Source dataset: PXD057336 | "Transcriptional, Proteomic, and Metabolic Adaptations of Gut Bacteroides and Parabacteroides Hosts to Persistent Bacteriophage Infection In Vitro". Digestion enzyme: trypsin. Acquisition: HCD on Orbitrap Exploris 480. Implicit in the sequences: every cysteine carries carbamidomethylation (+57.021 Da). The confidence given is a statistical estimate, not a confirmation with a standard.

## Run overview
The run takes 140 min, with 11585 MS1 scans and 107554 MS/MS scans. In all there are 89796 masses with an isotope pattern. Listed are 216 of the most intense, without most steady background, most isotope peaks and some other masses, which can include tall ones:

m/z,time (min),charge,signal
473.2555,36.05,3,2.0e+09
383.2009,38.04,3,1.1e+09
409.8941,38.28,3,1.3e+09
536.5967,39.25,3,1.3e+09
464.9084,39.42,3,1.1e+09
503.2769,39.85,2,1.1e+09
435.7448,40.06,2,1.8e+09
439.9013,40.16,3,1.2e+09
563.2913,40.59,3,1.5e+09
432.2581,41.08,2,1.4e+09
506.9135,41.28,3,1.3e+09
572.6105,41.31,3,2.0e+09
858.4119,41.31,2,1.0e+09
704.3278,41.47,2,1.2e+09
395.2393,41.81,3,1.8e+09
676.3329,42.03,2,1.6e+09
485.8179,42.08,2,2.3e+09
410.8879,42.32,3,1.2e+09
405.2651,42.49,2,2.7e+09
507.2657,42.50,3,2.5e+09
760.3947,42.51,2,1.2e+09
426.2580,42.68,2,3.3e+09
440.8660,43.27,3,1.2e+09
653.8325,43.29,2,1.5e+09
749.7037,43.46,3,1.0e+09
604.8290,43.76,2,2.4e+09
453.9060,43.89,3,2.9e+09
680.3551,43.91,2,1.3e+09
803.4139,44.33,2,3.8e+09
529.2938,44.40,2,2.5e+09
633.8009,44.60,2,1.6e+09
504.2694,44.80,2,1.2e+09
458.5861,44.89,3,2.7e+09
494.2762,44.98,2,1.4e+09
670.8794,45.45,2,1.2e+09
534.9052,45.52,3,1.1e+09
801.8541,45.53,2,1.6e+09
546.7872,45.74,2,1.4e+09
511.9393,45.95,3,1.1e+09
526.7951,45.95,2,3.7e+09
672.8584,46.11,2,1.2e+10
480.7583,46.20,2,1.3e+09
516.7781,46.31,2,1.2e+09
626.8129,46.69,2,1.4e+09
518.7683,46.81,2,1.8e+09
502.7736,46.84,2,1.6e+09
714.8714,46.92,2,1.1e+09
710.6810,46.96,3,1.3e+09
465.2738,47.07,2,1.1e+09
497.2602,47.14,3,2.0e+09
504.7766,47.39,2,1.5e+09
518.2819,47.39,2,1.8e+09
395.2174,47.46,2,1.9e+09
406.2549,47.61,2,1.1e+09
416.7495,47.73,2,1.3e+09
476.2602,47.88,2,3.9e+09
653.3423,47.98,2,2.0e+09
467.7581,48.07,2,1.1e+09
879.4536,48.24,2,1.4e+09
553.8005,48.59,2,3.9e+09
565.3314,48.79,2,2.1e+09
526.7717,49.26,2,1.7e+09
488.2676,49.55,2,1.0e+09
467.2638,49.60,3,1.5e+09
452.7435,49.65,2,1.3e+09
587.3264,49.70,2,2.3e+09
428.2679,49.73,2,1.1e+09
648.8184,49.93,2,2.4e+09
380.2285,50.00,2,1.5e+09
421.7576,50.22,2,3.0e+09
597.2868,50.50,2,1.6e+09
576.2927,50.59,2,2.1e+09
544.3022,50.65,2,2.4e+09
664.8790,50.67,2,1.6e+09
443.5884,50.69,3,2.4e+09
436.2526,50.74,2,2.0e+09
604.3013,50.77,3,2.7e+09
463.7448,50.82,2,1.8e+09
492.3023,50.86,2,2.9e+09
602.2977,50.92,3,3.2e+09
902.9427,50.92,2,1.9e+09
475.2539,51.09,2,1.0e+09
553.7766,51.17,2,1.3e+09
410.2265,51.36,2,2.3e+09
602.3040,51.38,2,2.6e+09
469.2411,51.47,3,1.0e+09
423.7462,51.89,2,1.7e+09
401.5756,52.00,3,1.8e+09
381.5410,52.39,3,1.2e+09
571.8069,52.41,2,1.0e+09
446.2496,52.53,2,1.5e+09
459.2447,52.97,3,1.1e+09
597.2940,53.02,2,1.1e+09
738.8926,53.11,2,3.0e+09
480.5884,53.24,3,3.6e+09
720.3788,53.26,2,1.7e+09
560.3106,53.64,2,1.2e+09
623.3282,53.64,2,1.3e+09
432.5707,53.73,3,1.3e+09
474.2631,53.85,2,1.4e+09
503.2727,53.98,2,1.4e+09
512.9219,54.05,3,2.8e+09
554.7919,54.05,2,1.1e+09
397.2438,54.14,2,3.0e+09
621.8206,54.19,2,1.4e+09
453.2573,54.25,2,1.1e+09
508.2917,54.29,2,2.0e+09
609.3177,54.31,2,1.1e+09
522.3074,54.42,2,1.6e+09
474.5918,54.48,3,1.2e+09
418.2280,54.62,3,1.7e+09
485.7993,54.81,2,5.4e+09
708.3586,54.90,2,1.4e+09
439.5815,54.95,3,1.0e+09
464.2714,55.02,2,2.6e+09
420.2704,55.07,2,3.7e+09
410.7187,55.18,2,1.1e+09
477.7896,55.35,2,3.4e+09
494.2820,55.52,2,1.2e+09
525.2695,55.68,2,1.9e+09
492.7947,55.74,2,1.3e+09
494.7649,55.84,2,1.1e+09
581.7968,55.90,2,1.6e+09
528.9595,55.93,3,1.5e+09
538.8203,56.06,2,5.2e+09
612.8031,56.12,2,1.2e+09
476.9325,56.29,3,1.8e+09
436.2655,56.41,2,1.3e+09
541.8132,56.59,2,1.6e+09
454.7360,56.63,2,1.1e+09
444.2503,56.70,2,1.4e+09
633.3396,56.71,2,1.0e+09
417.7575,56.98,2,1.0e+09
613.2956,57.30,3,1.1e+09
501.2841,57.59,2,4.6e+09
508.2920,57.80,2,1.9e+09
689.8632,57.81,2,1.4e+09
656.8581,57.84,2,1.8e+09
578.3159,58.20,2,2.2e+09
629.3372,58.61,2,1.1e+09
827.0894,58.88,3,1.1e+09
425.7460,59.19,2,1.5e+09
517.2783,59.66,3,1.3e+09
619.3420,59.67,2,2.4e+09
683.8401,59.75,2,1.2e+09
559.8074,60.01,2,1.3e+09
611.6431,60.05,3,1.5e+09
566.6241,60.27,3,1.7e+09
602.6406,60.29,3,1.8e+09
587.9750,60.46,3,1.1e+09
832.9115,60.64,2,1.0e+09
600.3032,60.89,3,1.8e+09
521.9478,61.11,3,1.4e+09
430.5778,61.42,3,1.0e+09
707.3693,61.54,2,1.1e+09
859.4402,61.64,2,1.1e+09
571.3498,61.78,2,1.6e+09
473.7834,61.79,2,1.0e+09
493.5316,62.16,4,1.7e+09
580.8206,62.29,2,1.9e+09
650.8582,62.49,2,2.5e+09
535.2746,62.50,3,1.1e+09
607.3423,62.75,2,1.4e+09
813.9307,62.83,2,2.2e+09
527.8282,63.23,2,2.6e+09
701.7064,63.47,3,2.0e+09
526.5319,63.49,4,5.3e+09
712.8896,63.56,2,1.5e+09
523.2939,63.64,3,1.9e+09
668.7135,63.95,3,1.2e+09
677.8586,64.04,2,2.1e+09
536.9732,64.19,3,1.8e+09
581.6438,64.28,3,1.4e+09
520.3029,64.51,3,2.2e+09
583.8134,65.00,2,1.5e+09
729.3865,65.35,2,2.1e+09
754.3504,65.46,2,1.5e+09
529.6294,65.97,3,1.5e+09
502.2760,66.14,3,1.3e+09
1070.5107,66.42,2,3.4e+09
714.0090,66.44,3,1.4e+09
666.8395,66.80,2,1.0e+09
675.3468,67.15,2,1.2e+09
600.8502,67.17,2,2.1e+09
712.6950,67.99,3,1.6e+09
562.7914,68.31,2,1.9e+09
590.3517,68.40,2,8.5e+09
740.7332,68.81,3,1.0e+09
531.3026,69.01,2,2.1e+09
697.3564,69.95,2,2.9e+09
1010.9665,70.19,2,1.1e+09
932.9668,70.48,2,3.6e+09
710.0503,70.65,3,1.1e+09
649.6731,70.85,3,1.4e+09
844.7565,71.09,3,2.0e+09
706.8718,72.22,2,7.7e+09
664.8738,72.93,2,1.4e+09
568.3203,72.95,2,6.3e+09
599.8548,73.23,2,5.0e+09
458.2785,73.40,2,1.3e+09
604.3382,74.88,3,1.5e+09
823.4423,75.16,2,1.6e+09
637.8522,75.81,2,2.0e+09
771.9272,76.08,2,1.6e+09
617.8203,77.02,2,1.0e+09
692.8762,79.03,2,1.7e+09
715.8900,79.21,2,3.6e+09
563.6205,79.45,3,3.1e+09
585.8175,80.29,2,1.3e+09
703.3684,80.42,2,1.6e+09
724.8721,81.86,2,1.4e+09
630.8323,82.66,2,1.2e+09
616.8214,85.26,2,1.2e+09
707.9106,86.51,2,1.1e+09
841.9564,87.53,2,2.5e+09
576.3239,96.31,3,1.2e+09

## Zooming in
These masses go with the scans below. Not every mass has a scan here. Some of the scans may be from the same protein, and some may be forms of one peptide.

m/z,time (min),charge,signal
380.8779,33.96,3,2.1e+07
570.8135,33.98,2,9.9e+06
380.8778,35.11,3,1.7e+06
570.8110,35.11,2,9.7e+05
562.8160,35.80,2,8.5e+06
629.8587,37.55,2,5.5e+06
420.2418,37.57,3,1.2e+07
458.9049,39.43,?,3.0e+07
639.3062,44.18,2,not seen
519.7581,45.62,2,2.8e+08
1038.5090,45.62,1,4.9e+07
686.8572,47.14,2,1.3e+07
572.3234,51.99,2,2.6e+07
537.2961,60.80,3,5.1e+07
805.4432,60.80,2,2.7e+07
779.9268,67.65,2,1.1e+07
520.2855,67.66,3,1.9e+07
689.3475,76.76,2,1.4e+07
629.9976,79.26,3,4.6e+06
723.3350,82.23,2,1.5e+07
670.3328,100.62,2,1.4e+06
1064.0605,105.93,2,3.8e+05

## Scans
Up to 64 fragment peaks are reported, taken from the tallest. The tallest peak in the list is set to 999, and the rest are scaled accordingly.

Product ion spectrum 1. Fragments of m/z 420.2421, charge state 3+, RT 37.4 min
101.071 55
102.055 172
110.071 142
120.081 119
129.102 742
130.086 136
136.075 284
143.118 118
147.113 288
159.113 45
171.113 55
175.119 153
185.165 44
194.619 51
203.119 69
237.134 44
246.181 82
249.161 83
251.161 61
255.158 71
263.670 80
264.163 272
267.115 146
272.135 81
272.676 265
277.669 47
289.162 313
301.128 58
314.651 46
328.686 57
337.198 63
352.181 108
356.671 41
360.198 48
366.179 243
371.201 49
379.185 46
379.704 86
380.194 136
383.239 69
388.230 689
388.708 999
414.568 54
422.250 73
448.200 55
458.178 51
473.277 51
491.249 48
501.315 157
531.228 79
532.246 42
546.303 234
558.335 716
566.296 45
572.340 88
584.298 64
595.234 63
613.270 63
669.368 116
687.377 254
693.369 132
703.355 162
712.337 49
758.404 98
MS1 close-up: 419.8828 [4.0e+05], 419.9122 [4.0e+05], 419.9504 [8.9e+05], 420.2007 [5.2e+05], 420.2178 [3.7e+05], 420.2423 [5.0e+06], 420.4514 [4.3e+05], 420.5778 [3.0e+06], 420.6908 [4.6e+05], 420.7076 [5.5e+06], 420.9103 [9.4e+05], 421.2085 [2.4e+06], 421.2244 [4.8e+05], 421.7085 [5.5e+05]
Ions assigned: 129.102 b2^2, 558.335 y5, 388.230 y3, 289.162 y2, 687.377 y6, 102.055 immonium E, 501.315 y4, 175.119 y1, 143.118 internal GL-CO, 669.368 y6-H2O, 758.404 b7, 572.340 b5, 379.704 b7^2, 272.135 y2-NH3, 251.161 y4^2, 171.113 internal GL, 414.568 p-NH3^3, 194.619 y3^2, 371.201 y3-NH3, 277.669 b5-H2O^2
Sequence: KKESVEGLVNR
Estimated probability: 0.99

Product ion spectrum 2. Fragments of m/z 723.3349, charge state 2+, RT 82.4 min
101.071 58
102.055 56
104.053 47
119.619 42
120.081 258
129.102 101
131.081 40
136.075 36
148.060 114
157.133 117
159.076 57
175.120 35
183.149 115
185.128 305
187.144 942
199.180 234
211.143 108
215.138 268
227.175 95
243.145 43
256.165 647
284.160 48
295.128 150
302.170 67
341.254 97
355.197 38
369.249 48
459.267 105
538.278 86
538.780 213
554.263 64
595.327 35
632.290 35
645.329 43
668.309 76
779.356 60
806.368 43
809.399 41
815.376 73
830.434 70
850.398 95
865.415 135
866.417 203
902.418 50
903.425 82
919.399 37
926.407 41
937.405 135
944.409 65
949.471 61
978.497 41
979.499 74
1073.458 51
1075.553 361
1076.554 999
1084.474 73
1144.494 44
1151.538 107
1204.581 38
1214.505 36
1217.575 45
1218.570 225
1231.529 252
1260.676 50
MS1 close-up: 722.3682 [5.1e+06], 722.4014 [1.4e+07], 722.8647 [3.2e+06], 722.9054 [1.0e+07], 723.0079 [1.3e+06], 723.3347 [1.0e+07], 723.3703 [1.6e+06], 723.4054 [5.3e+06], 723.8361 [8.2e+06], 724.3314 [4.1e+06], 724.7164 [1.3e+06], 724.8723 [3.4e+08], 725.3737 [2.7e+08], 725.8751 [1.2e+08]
Ions assigned: 187.144 a2, 215.138 b2, 120.081 immonium F, 1231.529 y10, 295.128 y2, 148.060 y1, 1151.538 b10, 668.309 y5, 815.376 y6, 302.170 b3, 944.409 y7, 554.263 y4, 102.055 immonium E, 1073.458 y8, 284.160 b3-H2O, 104.053 immonium M, 1144.494 y9, 926.407 y7-H2O, 355.197 b4-H2O, 1214.505 y10-NH3
Sequence: TISAEEFNKMFE
Estimated probability: 0.99
Likely interfering peptide: IAAIPIGYADGLNR, 2+, precursor 722.40. Ions: 175.120 y1, 185.128 b2, 256.165 b3, 369.249 b4, 459.267 y4, 645.329 y6, 865.415 y8, 978.497 y9, 1075.553 y10

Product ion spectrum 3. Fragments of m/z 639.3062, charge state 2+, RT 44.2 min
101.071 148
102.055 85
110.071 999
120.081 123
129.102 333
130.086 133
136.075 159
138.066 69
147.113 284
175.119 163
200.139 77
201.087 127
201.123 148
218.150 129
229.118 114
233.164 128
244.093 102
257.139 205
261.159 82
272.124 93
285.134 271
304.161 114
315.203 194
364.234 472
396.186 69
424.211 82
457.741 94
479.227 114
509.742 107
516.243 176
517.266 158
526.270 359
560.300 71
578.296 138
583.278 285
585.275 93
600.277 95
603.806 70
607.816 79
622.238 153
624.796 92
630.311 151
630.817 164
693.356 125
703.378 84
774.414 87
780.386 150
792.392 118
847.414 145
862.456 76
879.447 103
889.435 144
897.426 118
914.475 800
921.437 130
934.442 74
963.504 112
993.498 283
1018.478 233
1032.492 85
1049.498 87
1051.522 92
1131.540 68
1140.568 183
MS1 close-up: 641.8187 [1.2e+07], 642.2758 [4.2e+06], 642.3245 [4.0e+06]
Ions assigned: 129.102 y1-H2O, 147.113 y1, 516.243 y9-H2O^2, 101.071 immonium Q, 201.123 a2, 578.296 y5, 130.086 y1-NH3, 921.437 y8, 218.150 y2, 792.392 y7, 229.118 b2, 479.227 y4, 1049.498 y9, 102.055 immonium E, 200.139 y2-H2O
Sequence: VEQEDVVNM[+15.9949]AK
Estimated probability: 0.99
Likely interfering peptide: HFNVSPSQYAK, 2+, precursor 639.32. Ions: 285.134 b2, 585.275 b5, 693.356 y6, 780.386 y7, 897.426 b8, 993.498 y9, 1140.568 y10

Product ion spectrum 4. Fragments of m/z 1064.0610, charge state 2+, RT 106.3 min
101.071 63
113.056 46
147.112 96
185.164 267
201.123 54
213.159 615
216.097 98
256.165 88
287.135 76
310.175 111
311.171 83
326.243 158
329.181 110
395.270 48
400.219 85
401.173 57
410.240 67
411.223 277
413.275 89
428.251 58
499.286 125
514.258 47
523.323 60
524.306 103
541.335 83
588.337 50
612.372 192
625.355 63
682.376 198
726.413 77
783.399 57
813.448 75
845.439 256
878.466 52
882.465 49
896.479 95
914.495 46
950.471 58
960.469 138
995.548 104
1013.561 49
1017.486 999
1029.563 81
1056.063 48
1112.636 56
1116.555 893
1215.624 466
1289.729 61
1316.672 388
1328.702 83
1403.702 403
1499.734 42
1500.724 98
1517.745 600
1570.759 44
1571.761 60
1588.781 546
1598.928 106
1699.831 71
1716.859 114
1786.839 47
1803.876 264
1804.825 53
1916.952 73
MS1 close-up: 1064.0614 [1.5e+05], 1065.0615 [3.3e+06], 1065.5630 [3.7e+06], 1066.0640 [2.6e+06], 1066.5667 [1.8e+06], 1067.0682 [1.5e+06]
Ions assigned: 1215.624 y11, 147.112 y1, 256.165 b3, 1328.702 y12, 588.337 y5
Sequence: AIAVACNVLNDADLVNLVDK
Estimated probability: 0.90
Likely interfering peptide: IVISQANSTVVGDYGTITYK, 2+, precursor 1065.06. Ions: 213.159 b2, 310.175 y2, 326.243 b3, 411.223 y3, 413.275 b4, 524.306 y4, 541.335 b5, 612.372 b6, 625.355 y5, 682.376 y6, 726.413 b7, 813.448 b8, 845.439 y7, 914.495 b9, 960.469 y8, 1013.561 b10, 1017.486 y9, 1112.636 b11, 1116.555 y10, 1316.672 y12, 1403.702 y13, 1517.745 y14, 1588.781 y15, 1803.876 y17, 1916.952 y18

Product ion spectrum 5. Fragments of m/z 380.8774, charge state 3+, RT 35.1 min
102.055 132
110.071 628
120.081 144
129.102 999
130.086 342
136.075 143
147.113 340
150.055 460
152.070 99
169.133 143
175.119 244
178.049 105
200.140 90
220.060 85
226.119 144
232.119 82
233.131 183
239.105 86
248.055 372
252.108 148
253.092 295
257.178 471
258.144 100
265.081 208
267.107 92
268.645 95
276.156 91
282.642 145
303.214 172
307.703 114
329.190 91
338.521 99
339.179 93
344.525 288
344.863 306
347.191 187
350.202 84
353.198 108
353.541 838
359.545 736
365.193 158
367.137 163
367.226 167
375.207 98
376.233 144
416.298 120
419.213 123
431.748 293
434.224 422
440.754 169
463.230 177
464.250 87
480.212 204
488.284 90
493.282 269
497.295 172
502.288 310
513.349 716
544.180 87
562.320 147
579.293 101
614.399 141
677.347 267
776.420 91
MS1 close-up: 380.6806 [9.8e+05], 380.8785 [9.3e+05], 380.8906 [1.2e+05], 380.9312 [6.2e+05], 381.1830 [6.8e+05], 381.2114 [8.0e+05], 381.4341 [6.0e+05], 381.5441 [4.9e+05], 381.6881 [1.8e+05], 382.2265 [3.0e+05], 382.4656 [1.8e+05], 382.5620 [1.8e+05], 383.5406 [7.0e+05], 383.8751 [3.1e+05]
Ions assigned: 359.545 p-CH4SO^3, 513.349 y4, 110.071 immonium H, 257.178 y4^2, 431.748 y7-H2O^2, 175.119 y1, 233.131 a2, 463.230 b4-CH4SO, 303.214 y2, 497.295 y8^2, 440.754 y7^2, 367.226 y6-H2O^2, 376.233 y6^2, 614.399 y5, 102.055 immonium E, 416.298 y3, 307.703 y5^2, 200.140 y3-NH3^2
Sequence: M[+15.9949]LEHTPIKR
Estimated probability: 0.99

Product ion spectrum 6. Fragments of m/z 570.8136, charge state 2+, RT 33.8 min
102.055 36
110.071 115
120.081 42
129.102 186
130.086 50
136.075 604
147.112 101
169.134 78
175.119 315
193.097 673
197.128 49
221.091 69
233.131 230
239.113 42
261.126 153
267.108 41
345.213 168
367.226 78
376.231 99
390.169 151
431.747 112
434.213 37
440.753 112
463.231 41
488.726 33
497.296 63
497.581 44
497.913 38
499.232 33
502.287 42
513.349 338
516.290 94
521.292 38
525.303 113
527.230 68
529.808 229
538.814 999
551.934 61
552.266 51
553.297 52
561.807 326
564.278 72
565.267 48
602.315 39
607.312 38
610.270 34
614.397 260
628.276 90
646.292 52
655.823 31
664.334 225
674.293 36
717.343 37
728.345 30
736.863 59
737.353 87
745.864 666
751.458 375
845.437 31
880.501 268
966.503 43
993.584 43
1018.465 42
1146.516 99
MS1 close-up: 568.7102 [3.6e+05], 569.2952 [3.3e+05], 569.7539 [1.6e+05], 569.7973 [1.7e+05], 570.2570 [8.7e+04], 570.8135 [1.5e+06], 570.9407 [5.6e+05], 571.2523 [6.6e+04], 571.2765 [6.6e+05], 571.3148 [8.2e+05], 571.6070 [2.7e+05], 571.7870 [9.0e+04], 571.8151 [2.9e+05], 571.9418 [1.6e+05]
The same neutral mass as scan 5, at another charge. The peaks in common include that scan's y1, y4, y5, y6^2, y7^2 and y8^2.
Ions assigned: 538.814 p-CH4SO^2, 751.458 y6, 513.349 y4, 561.807 p-H2O^2, 175.119 y1, 880.501 y7, 614.397 y5, 233.131 a2, 261.126 b2, 390.169 b3, 110.071 immonium H, 431.747 y7-H2O^2, 440.753 y7^2, 376.231 y6^2, 628.276 b5, 367.226 y6-H2O^2, 564.278 b5-CH4SO, 527.230 b4, 497.296 y8^2, 197.128 b2-CH4SO, 966.503 b8, 993.584 y8, 463.231 b4-CH4SO, 102.055 immonium E, 610.270 b5-H2O, 499.232 a4
Sequence: M[+15.9949]LEHTPIKR
Estimated probability: 0.99
Likely interfering peptide: GYYNRPDKDEQPTK, 3+, precursor 570.94. Ions: 147.112 y1, 221.091 b2, 345.213 y3, 602.315 y5, 717.343 y6, 845.437 y7

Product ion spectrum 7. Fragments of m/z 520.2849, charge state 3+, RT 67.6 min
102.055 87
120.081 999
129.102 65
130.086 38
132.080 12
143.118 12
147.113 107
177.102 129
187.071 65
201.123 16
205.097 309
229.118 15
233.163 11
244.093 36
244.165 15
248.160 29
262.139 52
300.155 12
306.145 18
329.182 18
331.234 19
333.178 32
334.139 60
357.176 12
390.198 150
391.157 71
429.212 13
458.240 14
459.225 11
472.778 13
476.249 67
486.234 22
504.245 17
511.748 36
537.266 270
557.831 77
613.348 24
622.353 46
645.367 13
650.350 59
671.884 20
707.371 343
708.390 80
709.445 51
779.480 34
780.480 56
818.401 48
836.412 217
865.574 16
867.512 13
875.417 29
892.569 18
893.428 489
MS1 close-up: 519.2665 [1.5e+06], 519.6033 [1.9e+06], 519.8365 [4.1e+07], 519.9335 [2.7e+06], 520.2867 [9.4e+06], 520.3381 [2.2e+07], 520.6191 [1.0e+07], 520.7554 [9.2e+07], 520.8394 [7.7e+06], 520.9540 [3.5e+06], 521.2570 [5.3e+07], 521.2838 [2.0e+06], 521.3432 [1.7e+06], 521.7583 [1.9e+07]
Ions assigned: 147.113 y1, 102.055 a1, 557.831 y10^2, 129.102 y1-H2O, 622.353 y11^2, 130.086 y1-NH3, 248.160 y2, 613.348 y11-H2O^2, 671.884 y12^2, 472.778 y8^2
Sequence: ESVEGLVNRVVETK
Estimated probability: 0.90
Likely interfering peptide: FGEGIFGADK, 2+, precursor 520.75. Ions: 205.097 b2, 262.139 y2, 333.178 y3, 334.139 b3, 390.198 y4, 391.157 b4, 504.245 b5, 537.266 y5, 650.350 y6, 707.371 y7, 836.412 y8, 893.428 y9

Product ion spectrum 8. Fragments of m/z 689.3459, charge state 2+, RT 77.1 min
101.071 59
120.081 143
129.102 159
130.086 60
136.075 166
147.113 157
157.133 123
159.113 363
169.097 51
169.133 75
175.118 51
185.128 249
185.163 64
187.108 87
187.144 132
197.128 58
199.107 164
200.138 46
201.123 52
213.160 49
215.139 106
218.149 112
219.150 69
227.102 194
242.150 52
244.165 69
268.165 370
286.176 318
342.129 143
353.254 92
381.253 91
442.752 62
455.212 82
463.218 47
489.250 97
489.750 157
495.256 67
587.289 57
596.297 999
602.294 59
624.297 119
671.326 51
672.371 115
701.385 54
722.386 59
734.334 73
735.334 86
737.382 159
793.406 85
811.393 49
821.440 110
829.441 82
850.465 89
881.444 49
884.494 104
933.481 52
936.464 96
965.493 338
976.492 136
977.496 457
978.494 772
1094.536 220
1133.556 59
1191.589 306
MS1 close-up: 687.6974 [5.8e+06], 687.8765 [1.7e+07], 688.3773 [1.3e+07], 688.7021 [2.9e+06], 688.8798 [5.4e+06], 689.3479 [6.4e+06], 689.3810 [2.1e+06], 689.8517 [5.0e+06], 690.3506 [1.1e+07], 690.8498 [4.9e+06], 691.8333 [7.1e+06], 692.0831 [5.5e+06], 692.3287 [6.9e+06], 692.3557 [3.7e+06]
Ions assigned: 596.297 y10^2, 159.113 a2, 965.493 y8, 1191.589 y10, 1094.536 y9, 136.075 immonium Y, 129.102 y1-H2O, 737.382 y6, 147.113 y1, 342.129 internal PED, 624.297 y5, 218.149 y2, 850.465 y7, 187.108 b2, 455.212 internal PEDL, 495.256 y4, 130.086 y1-NH3, 587.289 y10-H2O^2, 201.123 y2-NH3, 169.097 b2-H2O, 200.138 y2-H2O
Sequence: SVPEDLLENYAK
Estimated probability: 0.99

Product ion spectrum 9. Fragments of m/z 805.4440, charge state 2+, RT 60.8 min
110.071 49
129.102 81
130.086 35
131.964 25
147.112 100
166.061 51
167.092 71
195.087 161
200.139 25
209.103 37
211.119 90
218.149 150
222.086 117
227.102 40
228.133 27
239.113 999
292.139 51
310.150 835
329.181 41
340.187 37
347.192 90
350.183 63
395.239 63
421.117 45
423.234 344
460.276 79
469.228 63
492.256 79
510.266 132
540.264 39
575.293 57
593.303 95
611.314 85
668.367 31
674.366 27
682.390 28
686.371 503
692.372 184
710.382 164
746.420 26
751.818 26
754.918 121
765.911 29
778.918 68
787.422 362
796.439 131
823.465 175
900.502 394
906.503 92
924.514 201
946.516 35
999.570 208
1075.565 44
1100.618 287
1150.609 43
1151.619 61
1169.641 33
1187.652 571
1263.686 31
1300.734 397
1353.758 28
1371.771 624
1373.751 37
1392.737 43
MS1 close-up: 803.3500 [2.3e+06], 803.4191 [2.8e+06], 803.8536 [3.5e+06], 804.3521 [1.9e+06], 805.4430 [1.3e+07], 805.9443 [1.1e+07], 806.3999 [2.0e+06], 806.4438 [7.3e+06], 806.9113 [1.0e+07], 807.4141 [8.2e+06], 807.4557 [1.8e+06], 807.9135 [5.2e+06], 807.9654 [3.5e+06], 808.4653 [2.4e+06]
Ions assigned: 239.113 b2, 310.150 b3, 1371.771 y13, 1187.652 y11, 686.371 y6, 1300.734 y12, 900.502 y8, 787.422 y7, 423.234 b4, 1100.618 y10, 999.570 y9, 924.514 b9, 692.372 b7-H2O, 823.465 b8, 710.382 b7, 218.149 y2, 510.266 b5, 796.439 p-H2O^2, 754.918 y14^2, 147.112 y1, 593.303 b6-H2O, 906.503 b9-H2O, 347.192 y3, 211.119 a2, 611.314 b6, 129.102 y1-H2O, 460.276 y4, 492.256 b5-H2O, 469.228 internal PEIE, 395.239 a4, 1151.619 b11 M+1, 292.139 b3-H2O, 110.071 immonium H, 1392.737 b13, 1150.609 b11, 329.181 y3-H2O, 227.102 internal PE, 540.264 internal PEIEA, 340.187 internal PEI, 209.103 internal HA, 130.086 y1-NH3, 1169.641 y11-H2O, 1263.686 b12, 1353.758 y13-H2O, 682.390 a7, 200.139 y2-H2O
Sequence: THALSTVLTPEIEAK
Estimated probability: 0.99

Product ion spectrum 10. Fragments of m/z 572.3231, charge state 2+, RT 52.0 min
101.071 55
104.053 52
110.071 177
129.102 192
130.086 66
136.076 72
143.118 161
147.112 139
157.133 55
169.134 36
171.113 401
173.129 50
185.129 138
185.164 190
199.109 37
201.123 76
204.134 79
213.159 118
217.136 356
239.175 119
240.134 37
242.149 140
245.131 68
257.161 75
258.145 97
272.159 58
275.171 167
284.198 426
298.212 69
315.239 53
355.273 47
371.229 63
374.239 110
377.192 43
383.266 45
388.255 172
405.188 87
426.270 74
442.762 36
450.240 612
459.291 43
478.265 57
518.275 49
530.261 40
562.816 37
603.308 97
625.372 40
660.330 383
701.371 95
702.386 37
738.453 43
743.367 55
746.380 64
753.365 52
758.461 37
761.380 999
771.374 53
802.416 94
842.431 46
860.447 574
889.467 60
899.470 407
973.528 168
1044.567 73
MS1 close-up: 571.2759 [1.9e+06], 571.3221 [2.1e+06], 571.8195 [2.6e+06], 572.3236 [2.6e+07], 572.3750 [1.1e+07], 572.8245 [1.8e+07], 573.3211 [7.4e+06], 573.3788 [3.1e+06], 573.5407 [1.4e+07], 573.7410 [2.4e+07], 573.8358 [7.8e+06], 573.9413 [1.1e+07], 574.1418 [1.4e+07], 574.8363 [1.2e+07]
Ions assigned: 761.380 y9, 860.447 y10, 284.198 b3, 171.113 b2, 660.330 y8, 129.102 y1-H2O, 185.164 internal IV-CO, 973.528 y11, 143.118 a2, 147.112 y1, 185.129 internal AI, 213.159 internal IV, 374.239 y4, 603.308 y7, 258.145 internal VTG, 204.134 y2, 201.123 internal VT, 1044.567 y12, 130.086 y1-NH3, 371.229 internal IVTG, 478.265 y11-H2O^2, 157.133 internal AI-CO, 743.367 y9-H2O, 173.129 internal VT-CO, 842.431 y10-H2O, 383.266 b4, 240.134 internal VTG-H2O
Sequence: VAIVTGGGDGIGK
Estimated probability: 0.99

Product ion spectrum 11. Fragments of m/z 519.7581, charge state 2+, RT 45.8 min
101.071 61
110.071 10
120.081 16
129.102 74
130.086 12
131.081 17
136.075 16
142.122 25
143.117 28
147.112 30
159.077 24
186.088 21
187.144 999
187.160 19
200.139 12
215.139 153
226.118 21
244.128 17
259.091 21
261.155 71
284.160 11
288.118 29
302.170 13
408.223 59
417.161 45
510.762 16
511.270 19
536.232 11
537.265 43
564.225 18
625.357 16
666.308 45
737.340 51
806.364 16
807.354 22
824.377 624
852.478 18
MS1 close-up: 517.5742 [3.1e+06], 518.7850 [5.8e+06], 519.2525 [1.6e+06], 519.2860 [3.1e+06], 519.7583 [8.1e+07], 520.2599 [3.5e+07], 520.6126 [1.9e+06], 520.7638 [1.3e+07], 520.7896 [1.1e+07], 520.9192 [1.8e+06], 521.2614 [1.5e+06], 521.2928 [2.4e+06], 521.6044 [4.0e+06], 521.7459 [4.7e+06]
Against scan 2, the neutral mass is about 407.15 Da lighter. The peaks in common include scan 2's b2 and b3. Shifted by that mass: scan 2's y4 to 147.112 (y1 here), y5 to 261.155 (y2 here), y6 to 408.223 (y3 here), y7 to 537.265 (y4 here), y8 to 666.308 (y5 here).
Ions assigned: 187.144 a2, 824.377 y7, 215.139 b2, 129.102 y1-H2O, 261.155 y2, 408.223 y3, 737.340 y6, 666.308 y5, 417.161 internal SAEE, 537.265 y4, 147.112 y1, 288.118 internal SAE, 159.077 internal SA, 807.354 y7-NH3, 259.091 internal EE, 244.128 y2-NH3, 131.081 internal SA-CO, 806.364 y7-H2O, 120.081 immonium F, 302.170 b3, 130.086 y1-NH3, 284.160 b3-H2O
Sequence: TISAEEFNK
Estimated probability: 0.99

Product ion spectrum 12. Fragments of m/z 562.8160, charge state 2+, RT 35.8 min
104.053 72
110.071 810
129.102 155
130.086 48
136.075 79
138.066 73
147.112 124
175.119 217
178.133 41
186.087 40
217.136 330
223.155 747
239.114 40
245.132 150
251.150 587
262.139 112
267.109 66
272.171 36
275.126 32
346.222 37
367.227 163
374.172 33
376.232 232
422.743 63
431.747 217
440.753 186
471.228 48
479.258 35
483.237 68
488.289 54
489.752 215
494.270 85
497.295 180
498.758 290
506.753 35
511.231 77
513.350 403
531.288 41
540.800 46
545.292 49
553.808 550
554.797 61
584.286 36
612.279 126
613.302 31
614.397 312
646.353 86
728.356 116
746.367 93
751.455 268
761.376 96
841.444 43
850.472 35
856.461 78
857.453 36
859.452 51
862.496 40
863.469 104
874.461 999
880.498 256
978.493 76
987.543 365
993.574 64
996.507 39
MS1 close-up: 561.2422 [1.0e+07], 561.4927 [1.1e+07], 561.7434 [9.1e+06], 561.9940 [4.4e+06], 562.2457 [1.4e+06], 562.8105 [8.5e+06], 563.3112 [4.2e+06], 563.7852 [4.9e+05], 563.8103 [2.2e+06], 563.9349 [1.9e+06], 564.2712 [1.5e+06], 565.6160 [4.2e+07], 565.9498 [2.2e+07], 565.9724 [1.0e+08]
Relative to scan 5, this peptide measures about 15.99 Da lighter. Shared peaks include scan 5's y1, y4, y5, y6^2, y7^2 and y8^2.
Ions assigned: 110.071 immonium H, 553.808 p-H2O^2, 513.350 y4, 217.136 a2, 614.397 y5, 751.455 y6, 880.498 y7, 376.232 y6^2, 175.119 y1, 431.747 y7-H2O^2, 440.753 y7^2, 497.295 y8^2, 367.227 y6-H2O^2, 245.132 b2, 612.279 b5, 863.469 y7-NH3, 511.231 b4, 104.053 immonium M, 483.237 a4, 267.109 internal EH, 993.574 y8, 488.289 y8-H2O^2, 239.114 internal HT, 584.286 a5, 374.172 b3
Sequence: MLEHTPIKR
Estimated probability: 0.99
Likely interfering peptide: HIIDRVEDK, 2+, precursor 562.81. Ions: 147.112 y1, 251.150 b2, 262.139 y2, 479.258 b4, 646.353 y5, 761.376 y6, 874.461 y7, 978.493 b8, 987.543 y8

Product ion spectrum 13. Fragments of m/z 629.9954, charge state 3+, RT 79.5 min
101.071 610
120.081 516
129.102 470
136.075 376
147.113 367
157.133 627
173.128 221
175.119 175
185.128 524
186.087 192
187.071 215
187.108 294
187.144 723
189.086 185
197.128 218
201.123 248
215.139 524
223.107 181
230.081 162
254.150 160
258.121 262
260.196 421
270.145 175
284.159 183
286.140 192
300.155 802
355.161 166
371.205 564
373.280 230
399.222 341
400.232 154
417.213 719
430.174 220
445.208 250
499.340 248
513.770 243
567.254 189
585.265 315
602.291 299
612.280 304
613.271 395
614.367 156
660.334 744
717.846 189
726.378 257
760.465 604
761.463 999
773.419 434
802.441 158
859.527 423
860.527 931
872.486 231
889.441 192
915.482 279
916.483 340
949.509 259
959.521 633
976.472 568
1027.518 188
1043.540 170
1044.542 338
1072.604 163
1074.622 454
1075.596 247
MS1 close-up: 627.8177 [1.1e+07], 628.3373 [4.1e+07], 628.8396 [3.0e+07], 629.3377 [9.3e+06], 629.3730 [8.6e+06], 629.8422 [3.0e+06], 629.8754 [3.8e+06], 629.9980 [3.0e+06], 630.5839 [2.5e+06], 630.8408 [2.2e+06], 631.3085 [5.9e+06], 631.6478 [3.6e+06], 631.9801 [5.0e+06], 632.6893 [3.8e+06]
Ions assigned: 101.071 immonium Q, 215.139 a2, 136.075 immonium Y, 499.340 y4, 872.486 y7-H2O, 175.119 y1, 614.367 y5
Sequence: EIQQELEQYIDPVKR
Estimated probability: 0.60
Not ruled out: none of these 0.40
Likely interfering peptide: LADVVGSTAALLK, 2+, precursor 629.37. Ions: 147.113 y1, 185.128 b2, 260.196 y2, 300.155 b3, 373.280 y3, 399.222 b4, 859.527 y9

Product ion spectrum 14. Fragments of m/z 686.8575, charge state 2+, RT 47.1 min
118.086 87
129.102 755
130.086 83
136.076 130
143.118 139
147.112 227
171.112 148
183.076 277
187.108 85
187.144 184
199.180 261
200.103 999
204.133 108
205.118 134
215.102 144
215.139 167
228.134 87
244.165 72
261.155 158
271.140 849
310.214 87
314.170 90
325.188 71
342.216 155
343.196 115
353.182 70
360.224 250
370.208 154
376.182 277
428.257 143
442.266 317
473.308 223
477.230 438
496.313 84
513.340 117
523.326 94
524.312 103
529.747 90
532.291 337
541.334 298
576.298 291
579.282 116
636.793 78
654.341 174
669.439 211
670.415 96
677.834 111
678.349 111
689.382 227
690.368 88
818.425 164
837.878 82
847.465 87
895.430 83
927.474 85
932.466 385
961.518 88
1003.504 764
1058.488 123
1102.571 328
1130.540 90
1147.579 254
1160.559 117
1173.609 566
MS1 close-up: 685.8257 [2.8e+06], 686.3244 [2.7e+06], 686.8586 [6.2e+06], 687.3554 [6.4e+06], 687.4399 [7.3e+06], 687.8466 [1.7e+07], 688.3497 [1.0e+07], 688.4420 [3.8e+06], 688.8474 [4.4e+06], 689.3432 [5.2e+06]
Ions assigned: 200.103 b2, 271.140 b3, 1003.504 y10, 129.102 y1-H2O, 1173.609 y12, 477.230 y5, 932.466 y9, 1102.571 y11, 576.298 y6, 183.076 b2-NH3, 376.182 y4, 689.382 y7, 147.112 y1, 818.425 y8, 261.155 y3, 342.216 a4, 370.208 b4, 171.112 internal AV, 143.118 internal AV-CO, 678.349 p-NH3^2, 204.133 y2, 187.108 y2-NH3, 130.086 y1-NH3, 353.182 b4-NH3
Sequence: AQAVANEIVTN[+0.9840]GGK
Estimated probability: 0.99

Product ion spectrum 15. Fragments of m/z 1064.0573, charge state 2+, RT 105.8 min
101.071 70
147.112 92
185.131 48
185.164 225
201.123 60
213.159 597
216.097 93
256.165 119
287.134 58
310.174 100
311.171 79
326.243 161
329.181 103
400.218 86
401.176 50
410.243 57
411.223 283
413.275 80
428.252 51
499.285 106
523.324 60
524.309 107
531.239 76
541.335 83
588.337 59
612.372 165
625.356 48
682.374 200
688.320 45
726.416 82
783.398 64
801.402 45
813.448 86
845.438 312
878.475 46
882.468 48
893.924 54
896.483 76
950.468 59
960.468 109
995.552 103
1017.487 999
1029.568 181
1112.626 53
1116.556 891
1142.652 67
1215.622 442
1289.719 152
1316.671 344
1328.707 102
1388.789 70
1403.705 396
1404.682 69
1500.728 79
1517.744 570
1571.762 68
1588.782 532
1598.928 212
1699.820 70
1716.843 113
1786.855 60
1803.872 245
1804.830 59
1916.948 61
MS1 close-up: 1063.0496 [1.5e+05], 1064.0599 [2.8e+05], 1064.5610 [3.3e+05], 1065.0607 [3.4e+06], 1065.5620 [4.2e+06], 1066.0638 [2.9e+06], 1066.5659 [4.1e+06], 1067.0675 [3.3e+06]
Same precursor as scan 4 and at about the same time. Recurring here: that scan's b3, y1, y5, y11 and y12.
Ions assigned: 1215.622 y11, 256.165 b3, 1328.707 y12, 147.112 y1, 588.337 y5, 185.131 b2
Sequence: AIAVACNVLNDADLVNLVDK
Estimated probability: 0.90

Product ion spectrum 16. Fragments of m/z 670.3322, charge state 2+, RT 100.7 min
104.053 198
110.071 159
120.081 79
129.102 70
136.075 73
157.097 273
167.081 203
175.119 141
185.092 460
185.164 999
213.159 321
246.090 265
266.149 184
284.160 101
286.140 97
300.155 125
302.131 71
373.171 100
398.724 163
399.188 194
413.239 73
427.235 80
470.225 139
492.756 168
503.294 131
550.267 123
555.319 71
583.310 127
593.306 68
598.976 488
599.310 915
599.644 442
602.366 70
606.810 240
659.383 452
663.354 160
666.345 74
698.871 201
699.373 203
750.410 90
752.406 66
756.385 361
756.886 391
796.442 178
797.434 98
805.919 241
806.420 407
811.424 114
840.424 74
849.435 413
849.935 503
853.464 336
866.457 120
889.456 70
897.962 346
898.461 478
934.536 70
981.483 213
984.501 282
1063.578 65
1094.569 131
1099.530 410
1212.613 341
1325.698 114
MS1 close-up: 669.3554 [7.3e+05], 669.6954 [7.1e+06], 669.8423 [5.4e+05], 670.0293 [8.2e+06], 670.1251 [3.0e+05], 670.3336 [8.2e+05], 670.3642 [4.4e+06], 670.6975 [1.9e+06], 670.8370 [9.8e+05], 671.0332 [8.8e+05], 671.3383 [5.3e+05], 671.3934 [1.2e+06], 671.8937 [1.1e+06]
Ions assigned: 849.435 y8-NH3, 246.090 b2, 981.483 y9, 104.053 immonium M, 1094.569 y10, 866.457 y8, 120.081 immonium F, 666.345 y6, 129.102 y1-H2O
Sequence: MNIDSLFDLSGK
Estimated probability: 0.90
Likely interfering peptide: LVPSVDALLDMGHGVNLTR, 3+, precursor 669.69. Ions: 175.119 y1, 213.159 b2, 503.294 y4, 659.383 y6, 796.442 y7, 853.464 y8, 984.501 y9, 1099.530 y10, 1212.613 y11, 1325.698 y12

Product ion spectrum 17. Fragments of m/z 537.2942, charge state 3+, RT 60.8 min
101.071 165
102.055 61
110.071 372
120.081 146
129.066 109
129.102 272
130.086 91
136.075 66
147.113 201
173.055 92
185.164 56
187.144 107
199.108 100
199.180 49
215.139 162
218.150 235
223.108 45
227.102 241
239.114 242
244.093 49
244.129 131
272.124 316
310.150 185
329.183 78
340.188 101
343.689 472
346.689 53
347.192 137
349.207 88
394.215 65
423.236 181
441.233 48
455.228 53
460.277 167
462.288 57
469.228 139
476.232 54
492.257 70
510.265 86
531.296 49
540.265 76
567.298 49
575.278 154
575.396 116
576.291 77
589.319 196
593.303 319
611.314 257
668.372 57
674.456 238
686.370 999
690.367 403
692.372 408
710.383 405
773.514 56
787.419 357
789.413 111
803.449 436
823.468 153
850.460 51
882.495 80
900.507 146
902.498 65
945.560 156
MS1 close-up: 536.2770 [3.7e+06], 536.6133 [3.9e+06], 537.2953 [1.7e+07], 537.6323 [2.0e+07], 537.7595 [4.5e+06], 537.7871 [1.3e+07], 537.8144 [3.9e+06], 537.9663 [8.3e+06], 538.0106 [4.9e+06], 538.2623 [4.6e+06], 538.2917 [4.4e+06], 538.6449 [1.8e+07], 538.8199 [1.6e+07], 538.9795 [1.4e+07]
Same neutral mass as scan 9, at another charge and at about the same time. Recurring here: that scan's b8, y1, y2, y3, y4, y6, y7 and y8.
Ions assigned: 686.370 y6, 343.689 y6^2, 692.372 b7-H2O, 710.383 b7, 110.071 immonium H, 787.419 y7, 593.303 b6-H2O, 129.102 y1-H2O, 611.314 b6, 239.114 b2, 227.102 internal PE, 218.150 y2, 147.113 y1, 589.319 y5, 310.150 b3, 423.236 b4, 460.277 y4, 215.139 internal LT, 823.468 b8, 900.507 y8, 469.228 internal PEIE, 347.192 y3, 187.144 internal LT-CO, 340.188 internal PEI, 199.108 internal TP, 130.086 y1-NH3, 510.265 b5, 882.495 y8-H2O, 329.183 y3-H2O, 540.265 internal PEIEA, 492.257 b5-H2O, 394.215 y7^2, 102.055 immonium E, 346.689 b7-H2O^2, 531.296 p-H2O^3, 441.233 internal LTPE
Sequence: THALSTVLTPEIEAK
Estimated probability: 0.90

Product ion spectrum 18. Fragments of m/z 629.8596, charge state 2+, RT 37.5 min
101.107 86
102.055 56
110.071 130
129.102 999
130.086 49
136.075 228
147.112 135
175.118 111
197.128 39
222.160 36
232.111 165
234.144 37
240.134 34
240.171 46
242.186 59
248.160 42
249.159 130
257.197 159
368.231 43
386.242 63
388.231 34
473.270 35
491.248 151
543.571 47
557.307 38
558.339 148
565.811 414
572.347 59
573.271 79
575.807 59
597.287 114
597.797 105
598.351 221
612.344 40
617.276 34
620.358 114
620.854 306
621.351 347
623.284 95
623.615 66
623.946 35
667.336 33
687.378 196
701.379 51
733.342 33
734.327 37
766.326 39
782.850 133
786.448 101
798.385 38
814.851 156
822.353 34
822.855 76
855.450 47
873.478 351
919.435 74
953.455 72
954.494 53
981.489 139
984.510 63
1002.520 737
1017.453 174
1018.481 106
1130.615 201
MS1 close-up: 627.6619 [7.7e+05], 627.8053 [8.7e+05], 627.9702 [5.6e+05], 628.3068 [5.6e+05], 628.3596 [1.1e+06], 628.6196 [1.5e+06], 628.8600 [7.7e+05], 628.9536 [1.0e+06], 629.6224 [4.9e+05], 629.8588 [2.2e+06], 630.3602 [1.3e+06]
The same neutral mass as scan 1, at another charge and at about the same time. Recurring here: that scan's b5, y1, y3, y5 and y6.
Ions assigned: 1002.520 y9, 565.811 y10^2, 873.478 y8, 621.351 p-NH3^2, 620.854 p-H2O^2, 1130.615 y10, 687.378 y6, 257.197 b2, 558.339 y5, 175.118 y1, 786.448 y7, 101.107 a1, 984.510 y9-H2O, 386.242 b3, 572.347 b5, 102.055 immonium E, 701.379 b6, 240.171 b2-NH3, 368.231 b3-H2O, 473.270 b4, 388.231 y3
Sequence: KKESVEGLVNR
Estimated probability: 0.99

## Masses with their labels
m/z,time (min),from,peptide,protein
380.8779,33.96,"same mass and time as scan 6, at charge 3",M[+15.9949]LEHTPIKR,SDR family NAD(P)-dependent oxidoreductase (A0AAQ0LJE2)
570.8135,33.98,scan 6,M[+15.9949]LEHTPIKR,SDR family NAD(P)-dependent oxidoreductase (A0AAQ0LJE2)
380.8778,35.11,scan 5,M[+15.9949]LEHTPIKR,SDR family NAD(P)-dependent oxidoreductase (A0AAQ0LJE2)
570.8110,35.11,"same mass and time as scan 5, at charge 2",M[+15.9949]LEHTPIKR,SDR family NAD(P)-dependent oxidoreductase (A0AAQ0LJE2)
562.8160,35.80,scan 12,MLEHTPIKR,SDR family NAD(P)-dependent oxidoreductase (A0AAQ0LJE2)
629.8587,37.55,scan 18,KKESVEGLVNR,tig
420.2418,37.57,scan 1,KKESVEGLVNR,tig
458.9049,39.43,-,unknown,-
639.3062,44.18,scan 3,VEQEDVVNM[+15.9949]AK,tig
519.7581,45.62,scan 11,TISAEEFNK,tig
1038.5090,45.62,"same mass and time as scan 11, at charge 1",TISAEEFNK,tig
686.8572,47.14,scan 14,AQAVANEIVTN[+0.9840]GGK,SDR family NAD(P)-dependent oxidoreductase (A0AAQ0LJE2)
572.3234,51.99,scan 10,VAIVTGGGDGIGK,SDR family NAD(P)-dependent oxidoreductase (A0AAQ0LJE2)
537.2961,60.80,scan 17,THALSTVLTPEIEAK,SDR family NAD(P)-dependent oxidoreductase (A0AAQ0LJE2)
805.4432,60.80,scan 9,THALSTVLTPEIEAK,SDR family NAD(P)-dependent oxidoreductase (A0AAQ0LJE2)
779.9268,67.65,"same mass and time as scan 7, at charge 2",ESVEGLVNRVVETK,tig
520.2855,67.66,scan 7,ESVEGLVNRVVETK,tig
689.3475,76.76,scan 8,SVPEDLLENYAK,tig
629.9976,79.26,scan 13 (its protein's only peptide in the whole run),EIQQELEQYIDPVKR (uncertain),"DNA alkylation repair enzyme (A0A6N2WY73), if the peptide is right (rests on one peptide)"
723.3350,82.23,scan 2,TISAEEFNKMFE,tig
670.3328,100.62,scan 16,MNIDSLFDLSGK,SDR family NAD(P)-dependent oxidoreductase (A0AAQ0LJE2)
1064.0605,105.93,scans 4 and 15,AIAVACNVLNDADLVNLVDK,SDR family NAD(P)-dependent oxidoreductase (A0AAQ0LJE2)

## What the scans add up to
- Scans 1, 2, 3, 7, 8, 11 and 18: 6 peptides of Trigger factor (tig, A0A414ZV32, Bacteroides intestinalis). These scans cover residues 370-380, 394-405, 410-425 and 440-451 of its 451 residues.
- Scans 4, 5, 6, 9, 10, 12, 14, 15, 16 and 17: 6 peptides of SDR family NAD(P)-dependent oxidoreductase (DWX27_23125, A0AAQ0LJE2, Bacteroides intestinalis). These scans cover residues 1-25, 48-81 and 197-220 of its 258 residues.